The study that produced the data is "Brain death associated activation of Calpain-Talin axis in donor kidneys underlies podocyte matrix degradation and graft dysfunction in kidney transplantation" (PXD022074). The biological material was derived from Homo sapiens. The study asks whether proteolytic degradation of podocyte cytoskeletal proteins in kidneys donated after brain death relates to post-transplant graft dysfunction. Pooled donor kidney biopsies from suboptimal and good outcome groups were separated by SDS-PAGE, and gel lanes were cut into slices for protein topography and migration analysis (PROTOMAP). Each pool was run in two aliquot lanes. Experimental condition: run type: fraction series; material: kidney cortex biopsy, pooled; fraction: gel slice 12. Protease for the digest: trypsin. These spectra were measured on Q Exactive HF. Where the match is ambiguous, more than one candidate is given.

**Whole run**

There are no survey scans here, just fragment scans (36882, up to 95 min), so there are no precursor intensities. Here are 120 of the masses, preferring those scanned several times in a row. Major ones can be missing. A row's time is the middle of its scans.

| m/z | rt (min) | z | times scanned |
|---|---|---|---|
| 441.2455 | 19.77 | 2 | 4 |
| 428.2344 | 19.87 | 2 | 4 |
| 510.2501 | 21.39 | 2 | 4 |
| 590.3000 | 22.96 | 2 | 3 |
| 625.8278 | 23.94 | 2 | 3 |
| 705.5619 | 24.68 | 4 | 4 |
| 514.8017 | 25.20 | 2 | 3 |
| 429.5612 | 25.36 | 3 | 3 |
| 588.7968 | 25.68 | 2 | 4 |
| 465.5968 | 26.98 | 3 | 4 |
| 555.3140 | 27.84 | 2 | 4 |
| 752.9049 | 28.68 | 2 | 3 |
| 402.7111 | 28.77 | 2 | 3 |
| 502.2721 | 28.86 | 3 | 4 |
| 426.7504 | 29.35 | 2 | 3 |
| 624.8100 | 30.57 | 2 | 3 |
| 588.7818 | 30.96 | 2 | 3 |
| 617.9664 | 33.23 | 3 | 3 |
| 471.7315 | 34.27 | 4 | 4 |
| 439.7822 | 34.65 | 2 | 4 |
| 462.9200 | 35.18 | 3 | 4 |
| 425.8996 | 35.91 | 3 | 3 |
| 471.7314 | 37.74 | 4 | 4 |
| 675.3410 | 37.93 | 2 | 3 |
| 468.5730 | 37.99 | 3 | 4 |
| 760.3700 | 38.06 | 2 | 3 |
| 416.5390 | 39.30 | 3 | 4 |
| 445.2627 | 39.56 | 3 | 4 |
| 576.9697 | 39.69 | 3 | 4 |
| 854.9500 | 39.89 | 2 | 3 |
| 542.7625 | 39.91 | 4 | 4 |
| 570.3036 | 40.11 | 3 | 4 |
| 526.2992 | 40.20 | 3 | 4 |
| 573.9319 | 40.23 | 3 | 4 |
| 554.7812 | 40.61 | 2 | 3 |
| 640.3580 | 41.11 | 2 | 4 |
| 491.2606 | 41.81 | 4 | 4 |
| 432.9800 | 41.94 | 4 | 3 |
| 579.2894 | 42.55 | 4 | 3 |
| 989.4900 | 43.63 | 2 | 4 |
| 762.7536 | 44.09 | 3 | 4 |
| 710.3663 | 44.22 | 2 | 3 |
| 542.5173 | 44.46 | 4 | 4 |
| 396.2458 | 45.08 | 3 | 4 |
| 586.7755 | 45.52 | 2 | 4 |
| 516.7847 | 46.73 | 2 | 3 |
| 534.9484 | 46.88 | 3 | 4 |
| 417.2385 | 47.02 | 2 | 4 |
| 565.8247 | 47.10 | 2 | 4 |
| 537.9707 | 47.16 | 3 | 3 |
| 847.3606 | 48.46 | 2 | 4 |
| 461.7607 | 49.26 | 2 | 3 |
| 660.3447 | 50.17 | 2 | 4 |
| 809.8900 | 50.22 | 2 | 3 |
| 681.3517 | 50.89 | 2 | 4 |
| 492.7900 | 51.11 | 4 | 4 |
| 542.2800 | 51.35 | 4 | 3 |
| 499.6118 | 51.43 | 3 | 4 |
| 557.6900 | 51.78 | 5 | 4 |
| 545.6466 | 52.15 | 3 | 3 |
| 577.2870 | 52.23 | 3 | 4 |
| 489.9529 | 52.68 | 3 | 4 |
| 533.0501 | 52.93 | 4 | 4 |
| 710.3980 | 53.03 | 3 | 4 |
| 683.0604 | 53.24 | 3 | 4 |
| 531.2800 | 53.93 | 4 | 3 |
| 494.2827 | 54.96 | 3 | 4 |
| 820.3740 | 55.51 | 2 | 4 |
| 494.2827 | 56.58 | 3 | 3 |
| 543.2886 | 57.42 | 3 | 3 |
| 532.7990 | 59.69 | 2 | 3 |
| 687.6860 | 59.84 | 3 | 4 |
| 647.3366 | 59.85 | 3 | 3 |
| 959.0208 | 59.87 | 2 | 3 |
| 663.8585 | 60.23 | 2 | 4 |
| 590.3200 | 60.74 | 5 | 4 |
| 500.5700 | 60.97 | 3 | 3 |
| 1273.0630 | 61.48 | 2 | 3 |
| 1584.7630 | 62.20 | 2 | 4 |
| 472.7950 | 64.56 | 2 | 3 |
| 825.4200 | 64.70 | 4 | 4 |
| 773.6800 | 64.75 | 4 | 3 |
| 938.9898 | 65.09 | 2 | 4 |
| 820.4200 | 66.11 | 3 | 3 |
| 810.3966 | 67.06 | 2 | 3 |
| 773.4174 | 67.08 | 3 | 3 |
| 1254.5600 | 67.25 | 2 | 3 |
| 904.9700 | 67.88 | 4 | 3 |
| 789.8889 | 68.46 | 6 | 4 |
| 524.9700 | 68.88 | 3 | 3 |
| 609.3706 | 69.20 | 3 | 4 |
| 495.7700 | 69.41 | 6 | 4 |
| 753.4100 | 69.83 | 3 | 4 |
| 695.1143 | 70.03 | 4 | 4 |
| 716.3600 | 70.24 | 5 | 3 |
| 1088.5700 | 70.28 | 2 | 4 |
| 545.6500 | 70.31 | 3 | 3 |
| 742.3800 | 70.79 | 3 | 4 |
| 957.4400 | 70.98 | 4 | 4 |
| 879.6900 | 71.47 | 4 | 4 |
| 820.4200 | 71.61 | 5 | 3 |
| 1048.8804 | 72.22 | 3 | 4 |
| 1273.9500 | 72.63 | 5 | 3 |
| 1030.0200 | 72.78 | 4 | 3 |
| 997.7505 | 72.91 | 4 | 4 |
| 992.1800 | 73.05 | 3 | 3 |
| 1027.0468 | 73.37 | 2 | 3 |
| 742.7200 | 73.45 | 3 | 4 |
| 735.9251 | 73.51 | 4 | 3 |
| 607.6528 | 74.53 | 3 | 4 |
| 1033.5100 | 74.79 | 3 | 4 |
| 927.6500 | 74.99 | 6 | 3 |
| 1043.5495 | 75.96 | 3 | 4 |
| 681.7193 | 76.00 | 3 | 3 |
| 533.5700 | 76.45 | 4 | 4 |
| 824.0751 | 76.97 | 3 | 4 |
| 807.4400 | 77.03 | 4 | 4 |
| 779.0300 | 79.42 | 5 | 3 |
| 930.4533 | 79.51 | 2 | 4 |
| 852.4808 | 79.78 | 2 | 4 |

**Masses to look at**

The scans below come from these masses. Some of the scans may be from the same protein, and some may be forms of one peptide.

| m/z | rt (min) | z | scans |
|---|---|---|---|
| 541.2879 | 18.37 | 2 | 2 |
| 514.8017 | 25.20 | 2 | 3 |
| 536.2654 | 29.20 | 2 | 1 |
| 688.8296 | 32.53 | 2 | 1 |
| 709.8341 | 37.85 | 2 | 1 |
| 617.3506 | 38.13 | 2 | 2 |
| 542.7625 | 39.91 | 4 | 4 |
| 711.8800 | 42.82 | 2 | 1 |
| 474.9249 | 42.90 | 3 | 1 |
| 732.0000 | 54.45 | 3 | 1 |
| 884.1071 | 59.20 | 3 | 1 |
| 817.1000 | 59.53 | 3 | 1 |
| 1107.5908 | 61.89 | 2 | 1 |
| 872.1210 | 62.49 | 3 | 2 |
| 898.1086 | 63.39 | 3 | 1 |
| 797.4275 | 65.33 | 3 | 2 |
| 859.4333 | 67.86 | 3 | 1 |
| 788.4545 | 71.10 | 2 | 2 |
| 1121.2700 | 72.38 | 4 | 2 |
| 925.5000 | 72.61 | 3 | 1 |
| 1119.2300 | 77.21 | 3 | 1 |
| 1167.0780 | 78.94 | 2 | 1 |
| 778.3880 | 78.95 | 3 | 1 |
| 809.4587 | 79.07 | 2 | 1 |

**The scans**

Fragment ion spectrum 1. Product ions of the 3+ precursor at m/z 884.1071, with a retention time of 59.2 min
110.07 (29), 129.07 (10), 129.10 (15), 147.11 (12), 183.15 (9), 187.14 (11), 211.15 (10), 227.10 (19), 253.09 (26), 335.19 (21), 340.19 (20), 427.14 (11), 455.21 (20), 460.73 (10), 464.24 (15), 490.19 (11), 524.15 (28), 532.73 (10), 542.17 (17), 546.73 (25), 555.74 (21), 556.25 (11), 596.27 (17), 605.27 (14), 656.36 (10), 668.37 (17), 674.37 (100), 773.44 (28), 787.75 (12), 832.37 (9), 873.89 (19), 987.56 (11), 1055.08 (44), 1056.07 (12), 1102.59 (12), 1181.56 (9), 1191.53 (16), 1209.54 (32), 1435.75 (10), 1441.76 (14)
Match: EC(+57.02)HDPSDRLVPELDTIVPLESTK, 99%
Annotated peaks:
110.07 29 immonium H
129.07 10 ?
129.10 15 y(1)-H2O
147.11 12 y(1)
183.15 9 internal PL-CO
187.14 11 ?
211.15 10 internal PL
227.10 19 internal PE
253.09 26 internal HD
335.19 21 y(3)
340.19 20 internal PEL
427.14 11 b(3)
455.21 20 internal PELD
460.73 10 ?
464.24 15 y(4)
490.19 11 b(8)-H2O(2+)
524.15 28 b(4)-H2O
532.73 10 ?
542.17 17 b(4)
546.73 25 b(9)-H2O(2+)
555.74 21 b(9)(2+)
556.25 11 ?
596.27 17 b(10)-H2O(2+)
605.27 14 b(10)(2+)
656.36 10 y(6)-H2O
668.37 17 internal PSDRLV
674.37 100 y(6)
773.44 28 y(7)
787.75 12 y(21)(3+)
832.37 9 b(14)(2+)
873.89 19 b(15)-H2O(2+)
987.56 11 y(9)
1055.08 44 y(19)(2+)
1056.07 12 ?
1102.59 12 y(10)
1181.56 9 ?
1191.53 16 b(10)-H2O
1209.54 32 b(10)
1435.75 10 ?
1441.76 14 y(13)

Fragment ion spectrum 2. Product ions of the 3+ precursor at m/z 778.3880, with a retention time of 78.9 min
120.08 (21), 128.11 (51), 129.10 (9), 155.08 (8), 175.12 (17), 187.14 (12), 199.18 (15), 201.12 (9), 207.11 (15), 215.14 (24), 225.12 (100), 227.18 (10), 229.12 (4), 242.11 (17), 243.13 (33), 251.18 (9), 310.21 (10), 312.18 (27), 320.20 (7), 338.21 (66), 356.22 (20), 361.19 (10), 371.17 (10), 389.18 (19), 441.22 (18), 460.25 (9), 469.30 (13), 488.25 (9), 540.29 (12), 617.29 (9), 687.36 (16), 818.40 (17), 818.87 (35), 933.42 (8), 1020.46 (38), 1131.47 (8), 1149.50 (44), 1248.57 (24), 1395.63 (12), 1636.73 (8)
Match: (+42.01)-ISLLLDPGSFVESDMFVEHR, 90%
Annotated peaks:
120.08 21 immonium F
128.11 51 a(1)
129.10 9 ?
155.08 8 internal PG
175.12 17 y(1)
187.14 12 ?
199.18 15 internal LL-CO
201.12 9 internal SL
207.11 15 ?
215.14 24 a(2)
225.12 100 b(2)-H2O
227.18 10 internal LL
229.12 4 internal LD
242.11 17 internal PGS
243.13 33 b(2)
251.18 9 ?
310.21 10 ?
312.18 27 y(2)
320.20 7 ?
338.21 66 b(3)-H2O
356.22 20 b(3)
361.19 10 ?
371.17 10 ?
389.18 19 internal PGSF
441.22 18 y(3)
460.25 9 ?
469.30 13 b(4)
488.25 9 internal PGSFV
540.29 12 y(4)
617.29 9 internal PGSFVE
687.36 16 y(5)
818.40 17 y(6)
818.87 35 y(14)(2+)
933.42 8 y(7)
1020.46 38 y(8)
1131.47 8 y(9)-H2O
1149.50 44 y(9)
1248.57 24 y(10)
1395.63 12 y(11)
1636.73 8 y(14)

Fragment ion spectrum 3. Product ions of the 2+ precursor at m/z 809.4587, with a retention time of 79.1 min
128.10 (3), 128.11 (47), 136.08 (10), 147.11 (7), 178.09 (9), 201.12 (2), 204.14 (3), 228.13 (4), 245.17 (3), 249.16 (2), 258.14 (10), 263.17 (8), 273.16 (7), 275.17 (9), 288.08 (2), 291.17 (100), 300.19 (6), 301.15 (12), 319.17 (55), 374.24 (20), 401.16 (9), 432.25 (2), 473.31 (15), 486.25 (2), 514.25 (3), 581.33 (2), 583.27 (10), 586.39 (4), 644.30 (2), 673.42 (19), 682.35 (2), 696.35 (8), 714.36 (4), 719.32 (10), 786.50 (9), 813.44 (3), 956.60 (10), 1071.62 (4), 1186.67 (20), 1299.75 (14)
Match: (+42.01)-IYIDDGLISLVVQK, 85%
Annotated peaks:
128.10 3 ?
128.11 47 a(1)
136.08 10 immonium Y
147.11 7 y(1)
178.09 9 ?
201.12 2 internal IS
204.14 3 ?
228.13 4 internal VQ
245.17 3 ?
249.16 2 ?
258.14 10 y(2)-NH3
263.17 8 ?
273.16 7 ?
275.17 9 y(2)
288.08 2 internal DDG
291.17 100 a(2)
300.19 6 internal SLV
301.15 12 b(2)-H2O
319.17 55 b(2)
374.24 20 y(3)
401.16 9 internal IDDG
432.25 2 b(3)
473.31 15 y(4)
486.25 2 ?
514.25 3 ?
581.33 2 ?
583.27 10 ?
586.39 4 y(5)
644.30 2 b(5)-H2O
673.42 19 y(6)
682.35 2 ?
696.35 8 ?
714.36 4 ?
719.32 10 b(6)
786.50 9 y(7)
813.44 3 ?
956.60 10 y(9)
1071.62 4 ?
1186.67 20 y(11)
1299.75 14 y(12)

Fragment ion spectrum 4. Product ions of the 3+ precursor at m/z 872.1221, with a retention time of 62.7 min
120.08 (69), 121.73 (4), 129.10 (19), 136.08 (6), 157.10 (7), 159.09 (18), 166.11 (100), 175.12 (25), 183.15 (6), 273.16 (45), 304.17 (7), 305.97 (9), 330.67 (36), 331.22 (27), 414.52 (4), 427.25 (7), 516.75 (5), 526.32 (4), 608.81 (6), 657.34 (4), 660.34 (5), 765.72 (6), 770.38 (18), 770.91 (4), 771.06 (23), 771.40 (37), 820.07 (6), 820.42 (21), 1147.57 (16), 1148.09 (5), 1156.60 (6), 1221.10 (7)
Match: GVFPLLYREPPEAIWADDVDRR, 90%
Annotated peaks:
120.08 69 immonium F
121.73 4 ?
129.10 19 a(2)
136.08 6 immonium Y
157.10 7 b(2)
159.09 18 immonium W
166.11 100 y(2)(2+)
175.12 25 y(1)
183.15 6 ?
273.16 45 y(4)(2+)
304.17 7 b(3)
305.97 9 ?
330.67 36 y(5)(2+)
331.22 27 y(2)
414.52 4 ?
427.25 7 ?
516.75 5 y(8)(2+)
526.32 4 ?
608.81 6 y(10)(2+)
657.34 4 ?
660.34 5 y(5)
765.72 6 ?
770.38 18 y(13)(2+)
770.91 4 ?
771.06 23 y(19)(3+)
771.40 37 y(19)(3+) isotope
820.07 6 ?
820.42 21 ?
1147.57 16 y(19)-NH3(2+)
1148.09 5 ?
1156.60 6 ?
1221.10 7 ?

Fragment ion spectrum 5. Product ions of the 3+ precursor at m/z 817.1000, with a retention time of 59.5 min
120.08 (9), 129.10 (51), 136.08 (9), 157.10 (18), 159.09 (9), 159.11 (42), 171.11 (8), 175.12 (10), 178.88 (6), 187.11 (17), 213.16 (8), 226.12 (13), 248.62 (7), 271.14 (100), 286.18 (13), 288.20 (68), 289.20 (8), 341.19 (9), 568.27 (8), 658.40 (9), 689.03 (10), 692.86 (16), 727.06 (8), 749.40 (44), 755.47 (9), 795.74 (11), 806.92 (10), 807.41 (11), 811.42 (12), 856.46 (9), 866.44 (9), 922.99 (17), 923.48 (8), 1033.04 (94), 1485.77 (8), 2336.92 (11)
Match: GVNLPGAQVDLPGLSEQDVRDLR isolated at M+1, 90%
Annotated peaks:
120.08 9 ?
129.10 51 a(2)
136.08 9 ?
157.10 18 b(2)
159.09 9 ?
159.11 42 ?
171.11 8 internal GL
175.12 10 y(1)
178.88 6 ?
187.11 17 ?
213.16 8 ?
226.12 13 internal PGA
248.62 7 ?
271.14 100 b(3)
286.18 13 ?
288.20 68 y(2)
289.20 8 ?
341.19 9 ?
568.27 8 internal PGAQVD
658.40 9 y(5)
689.03 10 ?
692.86 16 y(12)(2+)
727.06 8 ?
749.40 44 y(13)(2+)
755.47 9 ?
795.74 11 ?
806.92 10 y(14)(2+)
807.41 11 ?
811.42 12 ?
856.46 9 y(15)(2+)
866.44 9 ?
922.99 17 ?
923.48 8 ?
1033.04 94 y(19)(2+)
1485.77 8 ?
2336.92 11 ?

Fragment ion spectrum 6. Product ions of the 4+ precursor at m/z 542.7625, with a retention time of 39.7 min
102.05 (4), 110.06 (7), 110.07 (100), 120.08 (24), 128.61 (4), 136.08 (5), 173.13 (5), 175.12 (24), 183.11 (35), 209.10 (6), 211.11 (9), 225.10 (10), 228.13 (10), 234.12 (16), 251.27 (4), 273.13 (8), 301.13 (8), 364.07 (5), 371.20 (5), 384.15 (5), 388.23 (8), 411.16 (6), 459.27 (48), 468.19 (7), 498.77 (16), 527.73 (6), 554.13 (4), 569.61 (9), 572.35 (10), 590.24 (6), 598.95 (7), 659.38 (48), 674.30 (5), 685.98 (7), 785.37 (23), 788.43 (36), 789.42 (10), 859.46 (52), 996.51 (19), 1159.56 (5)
Match: LNFSHGSHEYHAESIANVR, 99%
Annotated peaks:
102.05 4 immonium E
110.06 7 ?
110.07 100 immonium H
120.08 24 immonium F
128.61 4 ?
136.08 5 immonium Y
173.13 5 ?
175.12 24 y(1)
183.11 35 ?
209.10 6 ?
211.11 9 b(2)-NH3
225.10 10 internal SH
228.13 10 b(2)
234.12 16 ?
251.27 4 ?
273.13 8 internal YH-CO
301.13 8 internal YH
364.07 5 ?
371.20 5 y(3)-NH3
384.15 5 ?
388.23 8 y(3)
411.16 6 internal GSHE
459.27 48 y(4)
468.19 7 ?
498.77 16 y(9)(2+)
527.73 6 ?
554.13 4 ?
569.61 9 y(15)(3+)
572.35 10 y(5)
590.24 6 ?
598.95 7 ?
659.38 48 y(6)
674.30 5 ?
685.98 7 ?
785.37 23 y(14)(2+)
788.43 36 y(7)
789.42 10 ?
859.46 52 y(8)
996.51 19 y(9)
1159.56 5 ?

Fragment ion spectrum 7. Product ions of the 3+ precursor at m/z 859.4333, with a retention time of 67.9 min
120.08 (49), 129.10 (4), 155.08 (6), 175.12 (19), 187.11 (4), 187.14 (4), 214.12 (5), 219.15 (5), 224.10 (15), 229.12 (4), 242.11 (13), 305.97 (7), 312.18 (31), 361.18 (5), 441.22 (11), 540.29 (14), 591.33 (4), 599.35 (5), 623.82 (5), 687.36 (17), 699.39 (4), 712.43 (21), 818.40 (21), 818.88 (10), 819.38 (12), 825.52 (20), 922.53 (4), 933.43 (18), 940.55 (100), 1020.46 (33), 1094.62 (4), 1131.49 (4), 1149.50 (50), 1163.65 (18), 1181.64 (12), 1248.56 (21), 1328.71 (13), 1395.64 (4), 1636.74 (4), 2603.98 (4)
Relative to scan 2, the neutral mass is about 243.14 Da heavier. Shared peaks include scan 2's y(6), y(7), y(8), y(9), y(10), y(11), y(14) and y(14)(2+). Shifted by that mass: that scan's b(3) to 599.35 (b(5) here), b(4) to 712.43 (b(6) here).
Match: ERISLLLDPGSFVESDMFVEHR, 98%
Annotated peaks:
120.08 49 immonium F
129.10 4 ?
155.08 6 internal PG
175.12 19 y(1)
187.11 4 ?
187.14 4 ?
214.12 5 ?
219.15 5 ?
224.10 15 internal PGS-H2O
229.12 4 internal LD
242.11 13 internal PGS
305.97 7 ?
312.18 31 y(2)
361.18 5 ?
441.22 11 y(3)
540.29 14 y(4)
591.33 4 b(11)(2+)
599.35 5 b(5)
623.82 5 ?
687.36 17 y(5)
699.39 4 ?
712.43 21 b(6)
818.40 21 y(6)
818.88 10 y(14)(2+)
819.38 12 y(14)(2+) isotope
825.52 20 b(7)
922.53 4 b(8)-H2O
933.43 18 y(7)
940.55 100 b(8)
1020.46 33 y(8)
1094.62 4 b(10)
1131.49 4 y(9)-H2O
1149.50 50 y(9)
1163.65 18 b(11)-H2O
1181.64 12 b(11)
1248.56 21 y(10)
1328.71 13 b(12)
1395.64 4 y(11)
1636.74 4 y(14)
2603.98 4 ?

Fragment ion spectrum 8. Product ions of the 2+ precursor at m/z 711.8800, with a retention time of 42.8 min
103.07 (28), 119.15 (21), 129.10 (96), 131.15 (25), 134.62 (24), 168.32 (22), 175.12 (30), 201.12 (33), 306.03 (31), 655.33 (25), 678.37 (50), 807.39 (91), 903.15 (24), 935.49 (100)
Match: ISTSVKELENFR, 99%
Annotated peaks:
103.07 28 ?
119.15 21 ?
129.10 96 ?
131.15 25 ?
134.62 24 ?
168.32 22 ?
175.12 30 y(1)
201.12 33 b(2)
306.03 31 ?
655.33 25 y(11)(2+)
678.37 50 ?
807.39 91 y(6)
903.15 24 ?
935.49 100 y(7)

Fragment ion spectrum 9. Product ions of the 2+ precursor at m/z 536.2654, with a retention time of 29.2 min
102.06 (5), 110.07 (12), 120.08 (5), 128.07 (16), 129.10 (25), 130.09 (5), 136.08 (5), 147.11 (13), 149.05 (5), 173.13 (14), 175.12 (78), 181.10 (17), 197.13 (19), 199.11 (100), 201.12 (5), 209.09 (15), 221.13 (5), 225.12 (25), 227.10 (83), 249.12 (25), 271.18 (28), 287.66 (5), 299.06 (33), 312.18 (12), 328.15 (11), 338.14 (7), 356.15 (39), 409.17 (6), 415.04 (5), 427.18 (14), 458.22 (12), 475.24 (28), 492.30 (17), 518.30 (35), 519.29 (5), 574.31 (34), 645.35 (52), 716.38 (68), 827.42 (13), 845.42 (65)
Match: (+26.02)-EAEAAVYHR, 85%
Annotated peaks:
102.06 5 immonium E
110.07 12 immonium H
120.08 5 ?
128.07 16 a(1)
129.10 25 ?
130.09 5 ?
136.08 5 immonium Y
147.11 13 ?
149.05 5 ?
173.13 14 ?
175.12 78 y(1)
181.10 17 ?
197.13 19 ?
199.11 100 a(2)
201.12 5 ?
209.09 15 b(2)-H2O
221.13 5 ?
225.12 25 ?
227.10 83 b(2)
249.12 25 ?
271.18 28 ?
287.66 5 y(4)(2+)
299.06 33 ?
312.18 12 y(2)
328.15 11 a(3)
338.14 7 b(3)-H2O
356.15 39 b(3)
409.17 6 b(4)-H2O
415.04 5 ?
427.18 14 b(4)
458.22 12 y(3)-NH3
475.24 28 y(3)
492.30 17 ?
518.30 35 ?
519.29 5 ?
574.31 34 y(4)
645.35 52 y(5)
716.38 68 y(6)
827.42 13 y(7)-H2O
845.42 65 y(7)

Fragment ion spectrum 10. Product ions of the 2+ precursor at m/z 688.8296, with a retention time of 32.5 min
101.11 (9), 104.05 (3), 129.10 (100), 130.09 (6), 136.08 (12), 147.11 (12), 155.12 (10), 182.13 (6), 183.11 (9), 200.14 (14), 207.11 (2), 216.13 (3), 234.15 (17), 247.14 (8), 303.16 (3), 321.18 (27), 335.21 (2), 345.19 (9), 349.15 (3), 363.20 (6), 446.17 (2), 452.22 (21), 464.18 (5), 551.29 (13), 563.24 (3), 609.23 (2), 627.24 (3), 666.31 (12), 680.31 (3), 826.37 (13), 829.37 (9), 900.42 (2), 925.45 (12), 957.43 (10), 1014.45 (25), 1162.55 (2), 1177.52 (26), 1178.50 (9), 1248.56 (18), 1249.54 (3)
Match: KAYGGAYDVMSSK, 99%
Annotated peaks:
101.11 9 a(1)
104.05 3 immonium M
129.10 100 y(1)-H2O
130.09 6 y(1)-NH3
136.08 12 immonium Y
147.11 12 y(1)
155.12 10 ?
182.13 6 b(2)-H2O
183.11 9 b(2)-NH3
200.14 14 b(2)
207.11 2 ?
216.13 3 y(2)-H2O
234.15 17 y(2)
247.14 8 ?
303.16 3 y(3)-H2O
321.18 27 y(3)
335.21 2 a(3)
345.19 9 b(3)-H2O
349.15 3 internal AYGG
363.20 6 b(3)
446.17 2 ?
452.22 21 y(4)
464.18 5 ?
551.29 13 y(5)
563.24 3 ?
609.23 2 ?
627.24 3 ?
666.31 12 y(6)
680.31 3 p-NH3(2+)
826.37 13 b(8)
829.37 9 y(7)
900.42 2 y(8)
925.45 12 b(9)
957.43 10 y(9)
1014.45 25 y(10)
1162.55 2 ?
1177.52 26 y(11)
1178.50 9 ?
1248.56 18 y(12)
1249.54 3 ?

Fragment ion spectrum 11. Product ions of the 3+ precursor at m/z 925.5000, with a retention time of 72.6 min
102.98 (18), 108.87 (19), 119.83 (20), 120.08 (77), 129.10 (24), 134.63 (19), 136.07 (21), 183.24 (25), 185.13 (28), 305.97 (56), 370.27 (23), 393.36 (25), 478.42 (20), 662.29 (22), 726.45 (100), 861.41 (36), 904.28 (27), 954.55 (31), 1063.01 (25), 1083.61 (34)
Match: IDKFGFIVGSQGAEGALEEVPLEVLR isolated at M+1, 60%
Annotated peaks:
102.98 18 ?
108.87 19 ?
119.83 20 ?
120.08 77 immonium F
129.10 24 ?
134.63 19 ?
136.07 21 ?
183.24 25 ?
185.13 28 ?
305.97 56 ?
370.27 23 ?
393.36 25 ?
478.42 20 ?
662.29 22 ?
726.45 100 y(6)
861.41 36 ?
904.28 27 ?
954.55 31 y(8)
1063.01 25 ?
1083.61 34 y(9)

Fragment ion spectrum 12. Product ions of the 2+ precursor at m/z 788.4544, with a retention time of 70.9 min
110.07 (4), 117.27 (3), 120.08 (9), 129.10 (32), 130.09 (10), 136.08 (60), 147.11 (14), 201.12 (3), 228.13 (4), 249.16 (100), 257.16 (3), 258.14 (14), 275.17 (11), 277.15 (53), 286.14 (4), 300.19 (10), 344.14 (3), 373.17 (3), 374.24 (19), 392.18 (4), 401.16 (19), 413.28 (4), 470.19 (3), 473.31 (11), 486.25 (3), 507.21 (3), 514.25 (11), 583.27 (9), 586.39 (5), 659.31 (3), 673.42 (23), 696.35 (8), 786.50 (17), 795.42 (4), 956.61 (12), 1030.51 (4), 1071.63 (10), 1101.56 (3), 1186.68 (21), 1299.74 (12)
Relative to scan 3, the neutral mass is about 42.01 Da lighter. Shared peaks include scan 3's y(3), y(4), y(5), y(6), y(7), y(9), y(11) and y(12). Moved by the same mass: scan 3's b(2) to 277.15.
Match: IYIDDGLISLVVQK, 99%
Annotated peaks:
110.07 4 ?
117.27 3 ?
120.08 9 ?
129.10 32 y(1)-H2O
130.09 10 y(1)-NH3
136.08 60 immonium Y
147.11 14 y(1)
201.12 3 internal IS
228.13 4 internal VQ
249.16 100 a(2)
257.16 3 y(2)-H2O
258.14 14 y(2)-NH3
275.17 11 y(2)
277.15 53 b(2)
286.14 4 internal DGL
300.19 10 internal SLV
344.14 3 internal IDD
373.17 3 ?
374.24 19 y(3)
392.18 4 internal YID
401.16 19 internal IDDG
413.28 4 internal ISLV
470.19 3 ?
473.31 11 y(4)
486.25 3 ?
507.21 3 ?
514.25 11 ?
583.27 9 ?
586.39 5 y(5)
659.31 3 b(6)-H2O
673.42 23 y(6)
696.35 8 ?
786.50 17 y(7)
795.42 4 ?
956.61 12 y(9)
1030.51 4 ?
1071.63 10 y(10)
1101.56 3 ?
1186.68 21 y(11)
1299.74 12 y(12)

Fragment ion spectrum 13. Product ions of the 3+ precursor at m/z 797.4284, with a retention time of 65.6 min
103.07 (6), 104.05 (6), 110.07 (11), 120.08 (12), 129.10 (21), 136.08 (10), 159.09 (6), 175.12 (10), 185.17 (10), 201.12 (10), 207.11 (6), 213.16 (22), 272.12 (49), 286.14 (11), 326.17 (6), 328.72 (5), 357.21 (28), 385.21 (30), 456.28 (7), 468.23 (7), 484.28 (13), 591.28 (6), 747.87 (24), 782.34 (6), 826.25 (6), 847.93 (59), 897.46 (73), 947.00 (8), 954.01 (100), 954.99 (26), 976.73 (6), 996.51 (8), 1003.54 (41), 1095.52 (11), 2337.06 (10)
Match: VGDLVIVVTGWRPGSGYTNIMR, 90%
Annotated peaks:
103.07 6 ?
104.05 6 immonium M
110.07 11 ?
120.08 12 ?
129.10 21 a(2)
136.08 10 immonium Y
159.09 6 immonium W
175.12 10 y(1)
185.17 10 internal LV-CO
201.12 10 internal VT
207.11 6 ?
213.16 22 internal LV
272.12 49 b(3)
286.14 11 internal GDL
326.17 6 ?
328.72 5 ?
357.21 28 a(4)
385.21 30 b(4)
456.28 7 ?
468.23 7 ?
484.28 13 b(5)
591.28 6 ?
747.87 24 y(13)(2+)
782.34 6 ?
826.25 6 ?
847.93 59 y(15)(2+)
897.46 73 y(16)(2+)
947.00 8 ?
954.01 100 y(17)(2+)
954.99 26 ?
976.73 6 ?
996.51 8 ?
1003.54 41 y(18)(2+)
1095.52 11 y(10)
2337.06 10 ?

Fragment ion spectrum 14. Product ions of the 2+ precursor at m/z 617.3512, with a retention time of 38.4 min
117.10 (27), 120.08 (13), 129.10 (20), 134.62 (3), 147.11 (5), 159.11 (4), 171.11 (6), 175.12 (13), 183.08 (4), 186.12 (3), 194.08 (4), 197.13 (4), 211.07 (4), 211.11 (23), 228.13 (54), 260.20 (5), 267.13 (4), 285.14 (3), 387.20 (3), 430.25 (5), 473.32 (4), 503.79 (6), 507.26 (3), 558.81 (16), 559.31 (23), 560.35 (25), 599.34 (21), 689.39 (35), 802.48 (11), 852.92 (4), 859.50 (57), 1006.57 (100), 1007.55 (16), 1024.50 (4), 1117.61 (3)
Match: VQFGIESGKLR, 99%
Annotated peaks:
117.10 27 ?
120.08 13 immonium F
129.10 20 ?
134.62 3 ?
147.11 5 ?
159.11 4 ?
171.11 6 internal GI
175.12 13 y(1)
183.08 4 ?
186.12 3 internal GK
194.08 4 ?
197.13 4 ?
211.07 4 ?
211.11 23 b(2)-NH3
228.13 54 b(2)
260.20 5 ?
267.13 4 ?
285.14 3 ?
387.20 3 ?
430.25 5 y(8)(2+)
473.32 4 y(4)
503.79 6 y(9)(2+)
507.26 3 ?
558.81 16 y(10)-H2O(2+)
559.31 23 y(10)-NH3(2+)
560.35 25 y(5)
599.34 21 ?
689.39 35 y(6)
802.48 11 y(7)
852.92 4 ?
859.50 57 y(8)
1006.57 100 y(9)
1007.55 16 ?
1024.50 4 ?
1117.61 3 y(10)-NH3

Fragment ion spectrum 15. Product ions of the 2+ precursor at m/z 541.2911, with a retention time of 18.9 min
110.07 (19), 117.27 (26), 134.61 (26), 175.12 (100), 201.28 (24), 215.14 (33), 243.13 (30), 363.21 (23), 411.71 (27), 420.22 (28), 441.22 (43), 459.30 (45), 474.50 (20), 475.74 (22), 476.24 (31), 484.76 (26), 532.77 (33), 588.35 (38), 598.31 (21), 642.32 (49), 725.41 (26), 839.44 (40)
Match: IENHEGVKR, 99%
Annotated peaks:
110.07 19 immonium H
117.27 26 ?
134.61 26 ?
175.12 100 y(1)
201.28 24 ?
215.14 33 a(2)
243.13 30 b(2)
363.21 23 y(6)(2+)
411.71 27 y(7)-NH3(2+)
420.22 28 y(7)(2+)
441.22 43 ?
459.30 45 y(4)
474.50 20 ?
475.74 22 y(8)-H2O(2+)
476.24 31 y(8)-NH3(2+)
484.76 26 y(8)(2+)
532.77 33 p-NH3(2+)
588.35 38 y(5)
598.31 21 ?
642.32 49 ?
725.41 26 y(6)
839.44 40 y(7)

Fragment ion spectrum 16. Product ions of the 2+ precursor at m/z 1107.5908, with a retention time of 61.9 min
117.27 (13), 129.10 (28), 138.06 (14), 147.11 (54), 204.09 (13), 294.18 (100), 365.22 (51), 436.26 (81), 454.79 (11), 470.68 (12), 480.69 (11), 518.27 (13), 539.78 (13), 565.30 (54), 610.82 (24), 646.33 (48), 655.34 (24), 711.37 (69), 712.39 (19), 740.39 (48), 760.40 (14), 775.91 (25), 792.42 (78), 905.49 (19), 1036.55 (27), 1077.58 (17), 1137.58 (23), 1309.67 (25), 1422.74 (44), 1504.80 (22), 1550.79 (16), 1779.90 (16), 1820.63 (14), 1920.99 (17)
Match: AAPLSRDPTEVTAIGAVEAAFK, 99%
Annotated peaks:
117.27 13 ?
129.10 28 y(1)-H2O
138.06 14 ?
147.11 54 y(1)
204.09 13 ?
294.18 100 y(2)
365.22 51 y(3)
436.26 81 y(4)
454.79 11 ?
470.68 12 ?
480.69 11 ?
518.27 13 ?
539.78 13 ?
565.30 54 y(5)
610.82 24 b(12)-H2O(2+)
646.33 48 b(13)-H2O(2+)
655.34 24 b(13)(2+)
711.37 69 b(7)
712.39 19 ?
740.39 48 b(15)(2+)
760.40 14 ?
775.91 25 b(16)(2+)
792.42 78 y(8)
905.49 19 ?
1036.55 27 y(20)(2+)
1077.58 17 y(11)
1137.58 23 b(11)
1309.67 25 b(13)
1422.74 44 b(14)
1504.80 22 ?
1550.79 16 b(16)
1779.90 16 ?
1820.63 14 ?
1920.99 17 b(20)

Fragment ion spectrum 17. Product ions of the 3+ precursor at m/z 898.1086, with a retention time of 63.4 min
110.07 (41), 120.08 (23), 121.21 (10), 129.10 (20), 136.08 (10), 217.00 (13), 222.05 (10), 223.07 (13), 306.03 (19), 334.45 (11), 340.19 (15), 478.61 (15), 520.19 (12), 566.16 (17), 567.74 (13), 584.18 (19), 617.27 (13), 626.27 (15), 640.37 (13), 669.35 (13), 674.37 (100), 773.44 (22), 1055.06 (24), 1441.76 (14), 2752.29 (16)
Match: (+42.01)-EC(+57.02)HDPSDRLVPELDTIVPLESTK, 35%
Annotated peaks:
110.07 41 immonium H
120.08 23 ?
121.21 10 ?
129.10 20 y(1)-H2O
136.08 10 ?
217.00 13 ?
222.05 10 ?
223.07 13 ?
306.03 19 ?
334.45 11 ?
340.19 15 internal PEL
478.61 15 ?
520.19 12 b(8)(2+)
566.16 17 b(4)-H2O
567.74 13 b(9)-H2O(2+)
584.18 19 b(4)
617.27 13 b(10)-H2O(2+)
626.27 15 b(10)(2+)
640.37 13 ?
669.35 13 internal PELDTI
674.37 100 y(6)
773.44 22 y(7)
1055.06 24 y(19)(2+)
1441.76 14 y(13)
2752.29 16 ?

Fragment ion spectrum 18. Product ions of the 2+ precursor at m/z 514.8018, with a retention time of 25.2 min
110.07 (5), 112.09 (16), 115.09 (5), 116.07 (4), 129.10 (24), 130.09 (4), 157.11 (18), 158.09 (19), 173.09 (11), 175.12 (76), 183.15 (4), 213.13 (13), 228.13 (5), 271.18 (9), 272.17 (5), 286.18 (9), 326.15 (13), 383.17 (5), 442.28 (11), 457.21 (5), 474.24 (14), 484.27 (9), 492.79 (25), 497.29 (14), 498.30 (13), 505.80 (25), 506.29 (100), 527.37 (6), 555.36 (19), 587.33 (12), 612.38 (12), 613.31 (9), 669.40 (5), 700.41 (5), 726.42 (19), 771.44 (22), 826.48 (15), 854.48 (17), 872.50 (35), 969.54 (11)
Match: RTALLGGGQR, 99%
Annotated peaks:
110.07 5 ?
112.09 16 immonium R-NH3
115.09 5 ?
116.07 4 ?
129.10 24 ?
130.09 4 ?
157.11 18 y(1)-H2O
158.09 19 y(1)-NH3
173.09 11 internal TA
175.12 76 y(1)
183.15 4 ?
213.13 13 ?
228.13 5 internal LGG
271.18 9 ?
272.17 5 ?
286.18 9 internal TAL
326.15 13 ?
383.17 5 ?
442.28 11 b(4)
457.21 5 y(5)-NH3
474.24 14 y(5)
484.27 9 ?
492.79 25 ?
497.29 14 ?
498.30 13 ?
505.80 25 p-H2O(2+)
506.29 100 p-NH3(2+)
527.37 6 ?
555.36 19 b(5)
587.33 12 y(6)
612.38 12 b(6)
613.31 9 ?
669.40 5 b(7)
700.41 5 y(7)
726.42 19 b(8)
771.44 22 y(8)
826.48 15 a(9)
854.48 17 b(9)
872.50 35 y(9)
969.54 11 ?

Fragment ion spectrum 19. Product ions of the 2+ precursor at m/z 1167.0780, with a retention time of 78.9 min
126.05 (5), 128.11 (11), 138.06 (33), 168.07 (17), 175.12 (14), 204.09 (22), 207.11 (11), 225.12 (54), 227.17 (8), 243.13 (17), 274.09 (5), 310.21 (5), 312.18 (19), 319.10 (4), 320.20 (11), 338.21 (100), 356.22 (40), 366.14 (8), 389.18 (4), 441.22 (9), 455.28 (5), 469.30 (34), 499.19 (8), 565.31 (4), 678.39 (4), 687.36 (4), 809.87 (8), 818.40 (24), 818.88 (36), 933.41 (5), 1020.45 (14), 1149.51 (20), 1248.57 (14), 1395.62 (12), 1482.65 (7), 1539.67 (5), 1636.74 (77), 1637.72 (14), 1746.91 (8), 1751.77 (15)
The same neutral mass as scan 2, in a different charge state and at about the same time. The peaks in common include scan 2's y(6), y(7), y(8), y(9), y(10), y(11), y(14) and y(14)(2+).
Match: (+42.01)-ISLLLDPGSFVESDMFVEHR, 85%
Annotated peaks:
126.05 5 ?
128.11 11 a(1)
138.06 33 ?
168.07 17 ?
175.12 14 y(1)
204.09 22 ?
207.11 11 ?
225.12 54 b(2)-H2O
227.17 8 internal LL
243.13 17 b(2)
274.09 5 ?
310.21 5 ?
312.18 19 y(2)
319.10 4 ?
320.20 11 ?
338.21 100 b(3)-H2O
356.22 40 b(3)
366.14 8 ?
389.18 4 internal PGSF
441.22 9 y(3)
455.28 5 internal LLLD
469.30 34 b(4)
499.19 8 ?
565.31 4 ?
678.39 4 ?
687.36 4 y(5)
809.87 8 y(14)-H2O(2+)
818.40 24 y(6)
818.88 36 y(14)(2+)
933.41 5 y(7)
1020.45 14 y(8)
1149.51 20 y(9)
1248.57 14 y(10)
1395.62 12 y(11)
1482.65 7 y(12)
1539.67 5 y(13)
1636.74 77 y(14)
1637.72 14 ?
1746.91 8 ?
1751.77 15 y(15)

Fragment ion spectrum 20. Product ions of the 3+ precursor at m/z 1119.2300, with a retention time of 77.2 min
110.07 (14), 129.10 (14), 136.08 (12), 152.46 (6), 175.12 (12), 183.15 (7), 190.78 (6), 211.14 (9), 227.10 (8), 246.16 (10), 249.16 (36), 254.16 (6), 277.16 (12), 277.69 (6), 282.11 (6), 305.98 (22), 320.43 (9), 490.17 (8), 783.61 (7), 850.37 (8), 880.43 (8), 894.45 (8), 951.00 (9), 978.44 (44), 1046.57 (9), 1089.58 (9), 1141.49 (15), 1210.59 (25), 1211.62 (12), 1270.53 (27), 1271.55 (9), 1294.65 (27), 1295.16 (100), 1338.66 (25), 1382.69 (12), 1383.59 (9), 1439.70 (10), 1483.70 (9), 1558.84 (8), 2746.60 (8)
Match: none found

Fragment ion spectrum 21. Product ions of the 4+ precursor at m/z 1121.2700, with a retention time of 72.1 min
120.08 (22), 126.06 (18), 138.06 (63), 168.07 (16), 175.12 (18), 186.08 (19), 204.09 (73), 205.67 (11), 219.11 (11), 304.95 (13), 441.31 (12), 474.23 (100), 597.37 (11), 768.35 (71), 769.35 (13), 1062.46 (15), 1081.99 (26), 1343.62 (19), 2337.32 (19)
Match: AFENDVDALC(+57.02)NLRDFFNYLPLSSQDPAPVREC(+57.02)HDPSDR isolated at M+2, 45%; or AFEN(+0.98)DVDALC(+57.02)NLRDFFNYLPLSSQDPAPVREC(+57.02)HDPSDR isolated at M+1, 5%; or AFENDVDALC(+57.02)N(+0.98)LRDFFNYLPLSSQDPAPVREC(+57.02)HDPSDR isolated at M+1, 5%; or AFENDVDALC(+57.02)NLRDFFN(+0.98)YLPLSSQDPAPVREC(+57.02)HDPSDR isolated at M+1, 5%
Annotated peaks (first sequence):
120.08 22 immonium F
126.06 18 ?
138.06 63 ?
168.07 16 ?
175.12 18 y(1)
186.08 19 ?
204.09 73 ?
205.67 11 ?
219.11 11 b(2)
304.95 13 ?
441.31 12 ?
474.23 100 y(4)
597.37 11 ?
768.35 71 y(13)(2+)
769.35 13 ?
1062.46 15 ?
1081.99 26 y(19)(2+)
1343.62 19 ?
2337.32 19 ?

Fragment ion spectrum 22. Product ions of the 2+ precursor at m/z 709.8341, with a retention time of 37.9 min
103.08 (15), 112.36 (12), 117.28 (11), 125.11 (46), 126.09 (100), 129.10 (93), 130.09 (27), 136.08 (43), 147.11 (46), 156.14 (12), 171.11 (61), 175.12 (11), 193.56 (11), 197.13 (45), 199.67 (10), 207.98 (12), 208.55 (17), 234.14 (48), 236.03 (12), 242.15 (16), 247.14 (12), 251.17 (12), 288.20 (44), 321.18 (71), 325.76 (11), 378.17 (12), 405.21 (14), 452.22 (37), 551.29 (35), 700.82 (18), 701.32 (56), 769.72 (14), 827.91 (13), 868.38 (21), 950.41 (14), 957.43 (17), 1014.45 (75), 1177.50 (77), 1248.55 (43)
Relative to scan 10, this peptide measures about 42.01 Da heavier. Shared peaks include that scan's y(1), y(2), y(3), y(4), y(9), y(10), y(11) and y(12). Moved by the same mass: scan 10's b(2) to 242.15, b(3) to 405.21, b(8) to 868.38.
Match: (+42.01)-KAYGGAYDVMSSK, 90%
Annotated peaks:
103.08 15 ?
112.36 12 ?
117.28 11 ?
125.11 46 ?
126.09 100 ?
129.10 93 y(1)-H2O
130.09 27 y(1)-NH3
136.08 43 immonium Y
147.11 46 y(1)
156.14 12 ?
171.11 61 b(1)
175.12 11 ?
193.56 11 ?
197.13 45 ?
199.67 10 ?
207.98 12 ?
208.55 17 ?
234.14 48 y(2)
236.03 12 ?
242.15 16 b(2)
247.14 12 ?
251.17 12 ?
288.20 44 ?
321.18 71 y(3)
325.76 11 ?
378.17 12 ?
405.21 14 b(3)
452.22 37 y(4)
551.29 35 ?
700.82 18 p-H2O(2+)
701.32 56 p-NH3(2+)
769.72 14 ?
827.91 13 ?
868.38 21 b(8)
950.41 14 ?
957.43 17 y(9)
1014.45 75 y(10)
1177.50 77 y(11)
1248.55 43 y(12)

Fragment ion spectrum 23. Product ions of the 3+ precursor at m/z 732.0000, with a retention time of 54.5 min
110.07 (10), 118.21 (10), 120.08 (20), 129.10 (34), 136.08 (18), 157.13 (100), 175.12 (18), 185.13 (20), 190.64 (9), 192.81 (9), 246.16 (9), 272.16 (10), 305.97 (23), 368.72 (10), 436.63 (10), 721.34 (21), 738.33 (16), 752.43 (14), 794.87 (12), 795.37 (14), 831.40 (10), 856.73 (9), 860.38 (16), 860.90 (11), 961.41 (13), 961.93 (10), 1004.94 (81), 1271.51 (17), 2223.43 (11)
Match: AISSDMFFGREVDAEYEAR isolated at M+1, 90%
Annotated peaks:
110.07 10 ?
118.21 10 ?
120.08 20 immonium F
129.10 34 ?
136.08 18 immonium Y
157.13 100 a(2)
175.12 18 y(1)
185.13 20 b(2)
190.64 9 ?
192.81 9 ?
246.16 9 y(2)
272.16 10 b(3)
305.97 23 ?
368.72 10 ?
436.63 10 ?
721.34 21 y(12)(2+)
738.33 16 y(6)
752.43 14 ?
794.87 12 y(13)(2+)
795.37 14 y(13)(2+) isotope
831.40 10 ?
856.73 9 ?
860.38 16 y(14)(2+)
860.90 11 ?
961.41 13 y(16)(2+)
961.93 10 ?
1004.94 81 y(17)(2+)
1271.51 17 ?
2223.43 11 ?

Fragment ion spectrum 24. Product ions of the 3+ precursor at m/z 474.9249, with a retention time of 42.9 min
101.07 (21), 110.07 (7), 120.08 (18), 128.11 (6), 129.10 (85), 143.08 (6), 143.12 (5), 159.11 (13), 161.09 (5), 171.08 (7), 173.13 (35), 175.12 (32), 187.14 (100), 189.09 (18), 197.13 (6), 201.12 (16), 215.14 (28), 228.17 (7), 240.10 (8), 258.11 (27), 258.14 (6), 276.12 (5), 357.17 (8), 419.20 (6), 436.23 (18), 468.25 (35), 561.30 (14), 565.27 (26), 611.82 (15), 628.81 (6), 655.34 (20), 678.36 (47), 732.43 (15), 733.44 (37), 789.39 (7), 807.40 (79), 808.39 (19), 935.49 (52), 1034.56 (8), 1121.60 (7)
The same neutral mass as scan 8, at another charge and at about the same time. Shared peaks include that scan's b(2), y(1), y(6), y(7) and y(11)(2+).
Match: ISTSVKELENFR, 99%
Annotated peaks:
101.07 21 ?
110.07 7 ?
120.08 18 immonium F
128.11 6 ?
129.10 85 ?
143.08 6 ?
143.12 5 ?
159.11 13 ?
161.09 5 internal ST-CO
171.08 7 internal ST-H2O
173.13 35 a(2)
175.12 32 y(1)
187.14 100 ?
189.09 18 internal ST
197.13 6 ?
201.12 16 b(2)
215.14 28 ?
228.17 7 internal VK
240.10 8 ?
258.11 27 internal STS-H2O
258.14 6 ?
276.12 5 internal STS
357.17 8 ?
419.20 6 y(3)-NH3
436.23 18 y(3)
468.25 35 y(7)(2+)
561.30 14 y(9)(2+)
565.27 26 y(4)
611.82 15 y(10)(2+)
628.81 6 ?
655.34 20 y(11)(2+)
678.36 47 y(5)
732.43 15 ?
733.44 37 ?
789.39 7 y(6)-H2O
807.40 79 y(6)
808.39 19 ?
935.49 52 y(7)
1034.56 8 y(8)
1121.60 7 y(9)

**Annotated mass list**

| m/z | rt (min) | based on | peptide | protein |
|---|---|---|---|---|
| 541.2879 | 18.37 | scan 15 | IENHEGVKR | PKLR |
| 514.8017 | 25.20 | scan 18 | RTALLGGGQR | PCCB |
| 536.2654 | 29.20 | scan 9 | (+26.02)-EAEAAVYHR | PKLR |
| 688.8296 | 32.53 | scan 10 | KAYGGAYDVMSSK | PCCB |
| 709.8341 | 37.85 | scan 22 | (+42.01)-KAYGGAYDVMSSK | PCCB |
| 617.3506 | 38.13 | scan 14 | VQFGIESGKLR | PKLR |
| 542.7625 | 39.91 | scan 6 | LNFSHGSHEYHAESIANVR | PKLR |
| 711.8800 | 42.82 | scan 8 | ISTSVKELENFR | ERO1A |
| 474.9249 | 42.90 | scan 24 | ISTSVKELENFR | ERO1A |
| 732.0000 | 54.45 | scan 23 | AISSDMFFGREVDAEYEAR isolated at M+1 | ARFGAP2 |
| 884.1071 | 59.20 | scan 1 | EC(+57.02)HDPSDRLVPELDTIVPLESTK | PCCB |
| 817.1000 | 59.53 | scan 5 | GVNLPGAQVDLPGLSEQDVRDLR isolated at M+1 | PKLR |
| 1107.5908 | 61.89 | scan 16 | AAPLSRDPTEVTAIGAVEAAFK | PKLR |
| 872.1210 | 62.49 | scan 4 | GVFPLLYREPPEAIWADDVDRR | PKLR |
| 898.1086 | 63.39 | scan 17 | (+42.01)-EC(+57.02)HDPSDRLVPELDTIVPLESTK (only a guess) | PCCB, if the peptide is right |
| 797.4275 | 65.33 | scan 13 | VGDLVIVVTGWRPGSGYTNIMR | PKLR |
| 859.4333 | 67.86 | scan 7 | ERISLLLDPGSFVESDMFVEHR | PCCB |
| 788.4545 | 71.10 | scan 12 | IYIDDGLISLVVQK | PKLR |
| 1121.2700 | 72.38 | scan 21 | AFENDVDALC(+57.02)NLRDFFNYLPLSSQDPAPVREC(+57.02)HDPSDR isolated at M+2 (only a guess) | PCCB, if the peptide is right |
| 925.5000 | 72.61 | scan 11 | IDKFGFIVGSQGAEGALEEVPLEVLR isolated at M+1 (uncertain) | TBC1D10A, if the peptide is right |
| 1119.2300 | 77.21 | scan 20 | no label | - |
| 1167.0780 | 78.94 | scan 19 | (+42.01)-ISLLLDPGSFVESDMFVEHR | PCCB |
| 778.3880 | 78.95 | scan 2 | (+42.01)-ISLLLDPGSFVESDMFVEHR | PCCB |
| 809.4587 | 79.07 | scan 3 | (+42.01)-IYIDDGLISLVVQK | PKLR |

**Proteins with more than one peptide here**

- Scans 1, 2, 7, 10, 18, 19 and 22: 5 peptides of Propionyl-CoA carboxylase beta chain, mitochondrial (PCCB, P05166). These scans cover residues 44-53, 68-89, 290-312 and 433-445 of its 539 residues. Scans 17 and 21 may belong here too.
- Scans 3, 4, 5, 6, 9, 12, 13, 14, 15 and 16: 9 peptides of Pyruvate kinase PKLR (PKLR, P30613). These scans cover residues 117-135, 217-230, 251-273, 314-322, 427-435, 444-465, 511-543 and 548-569 of its 574 residues.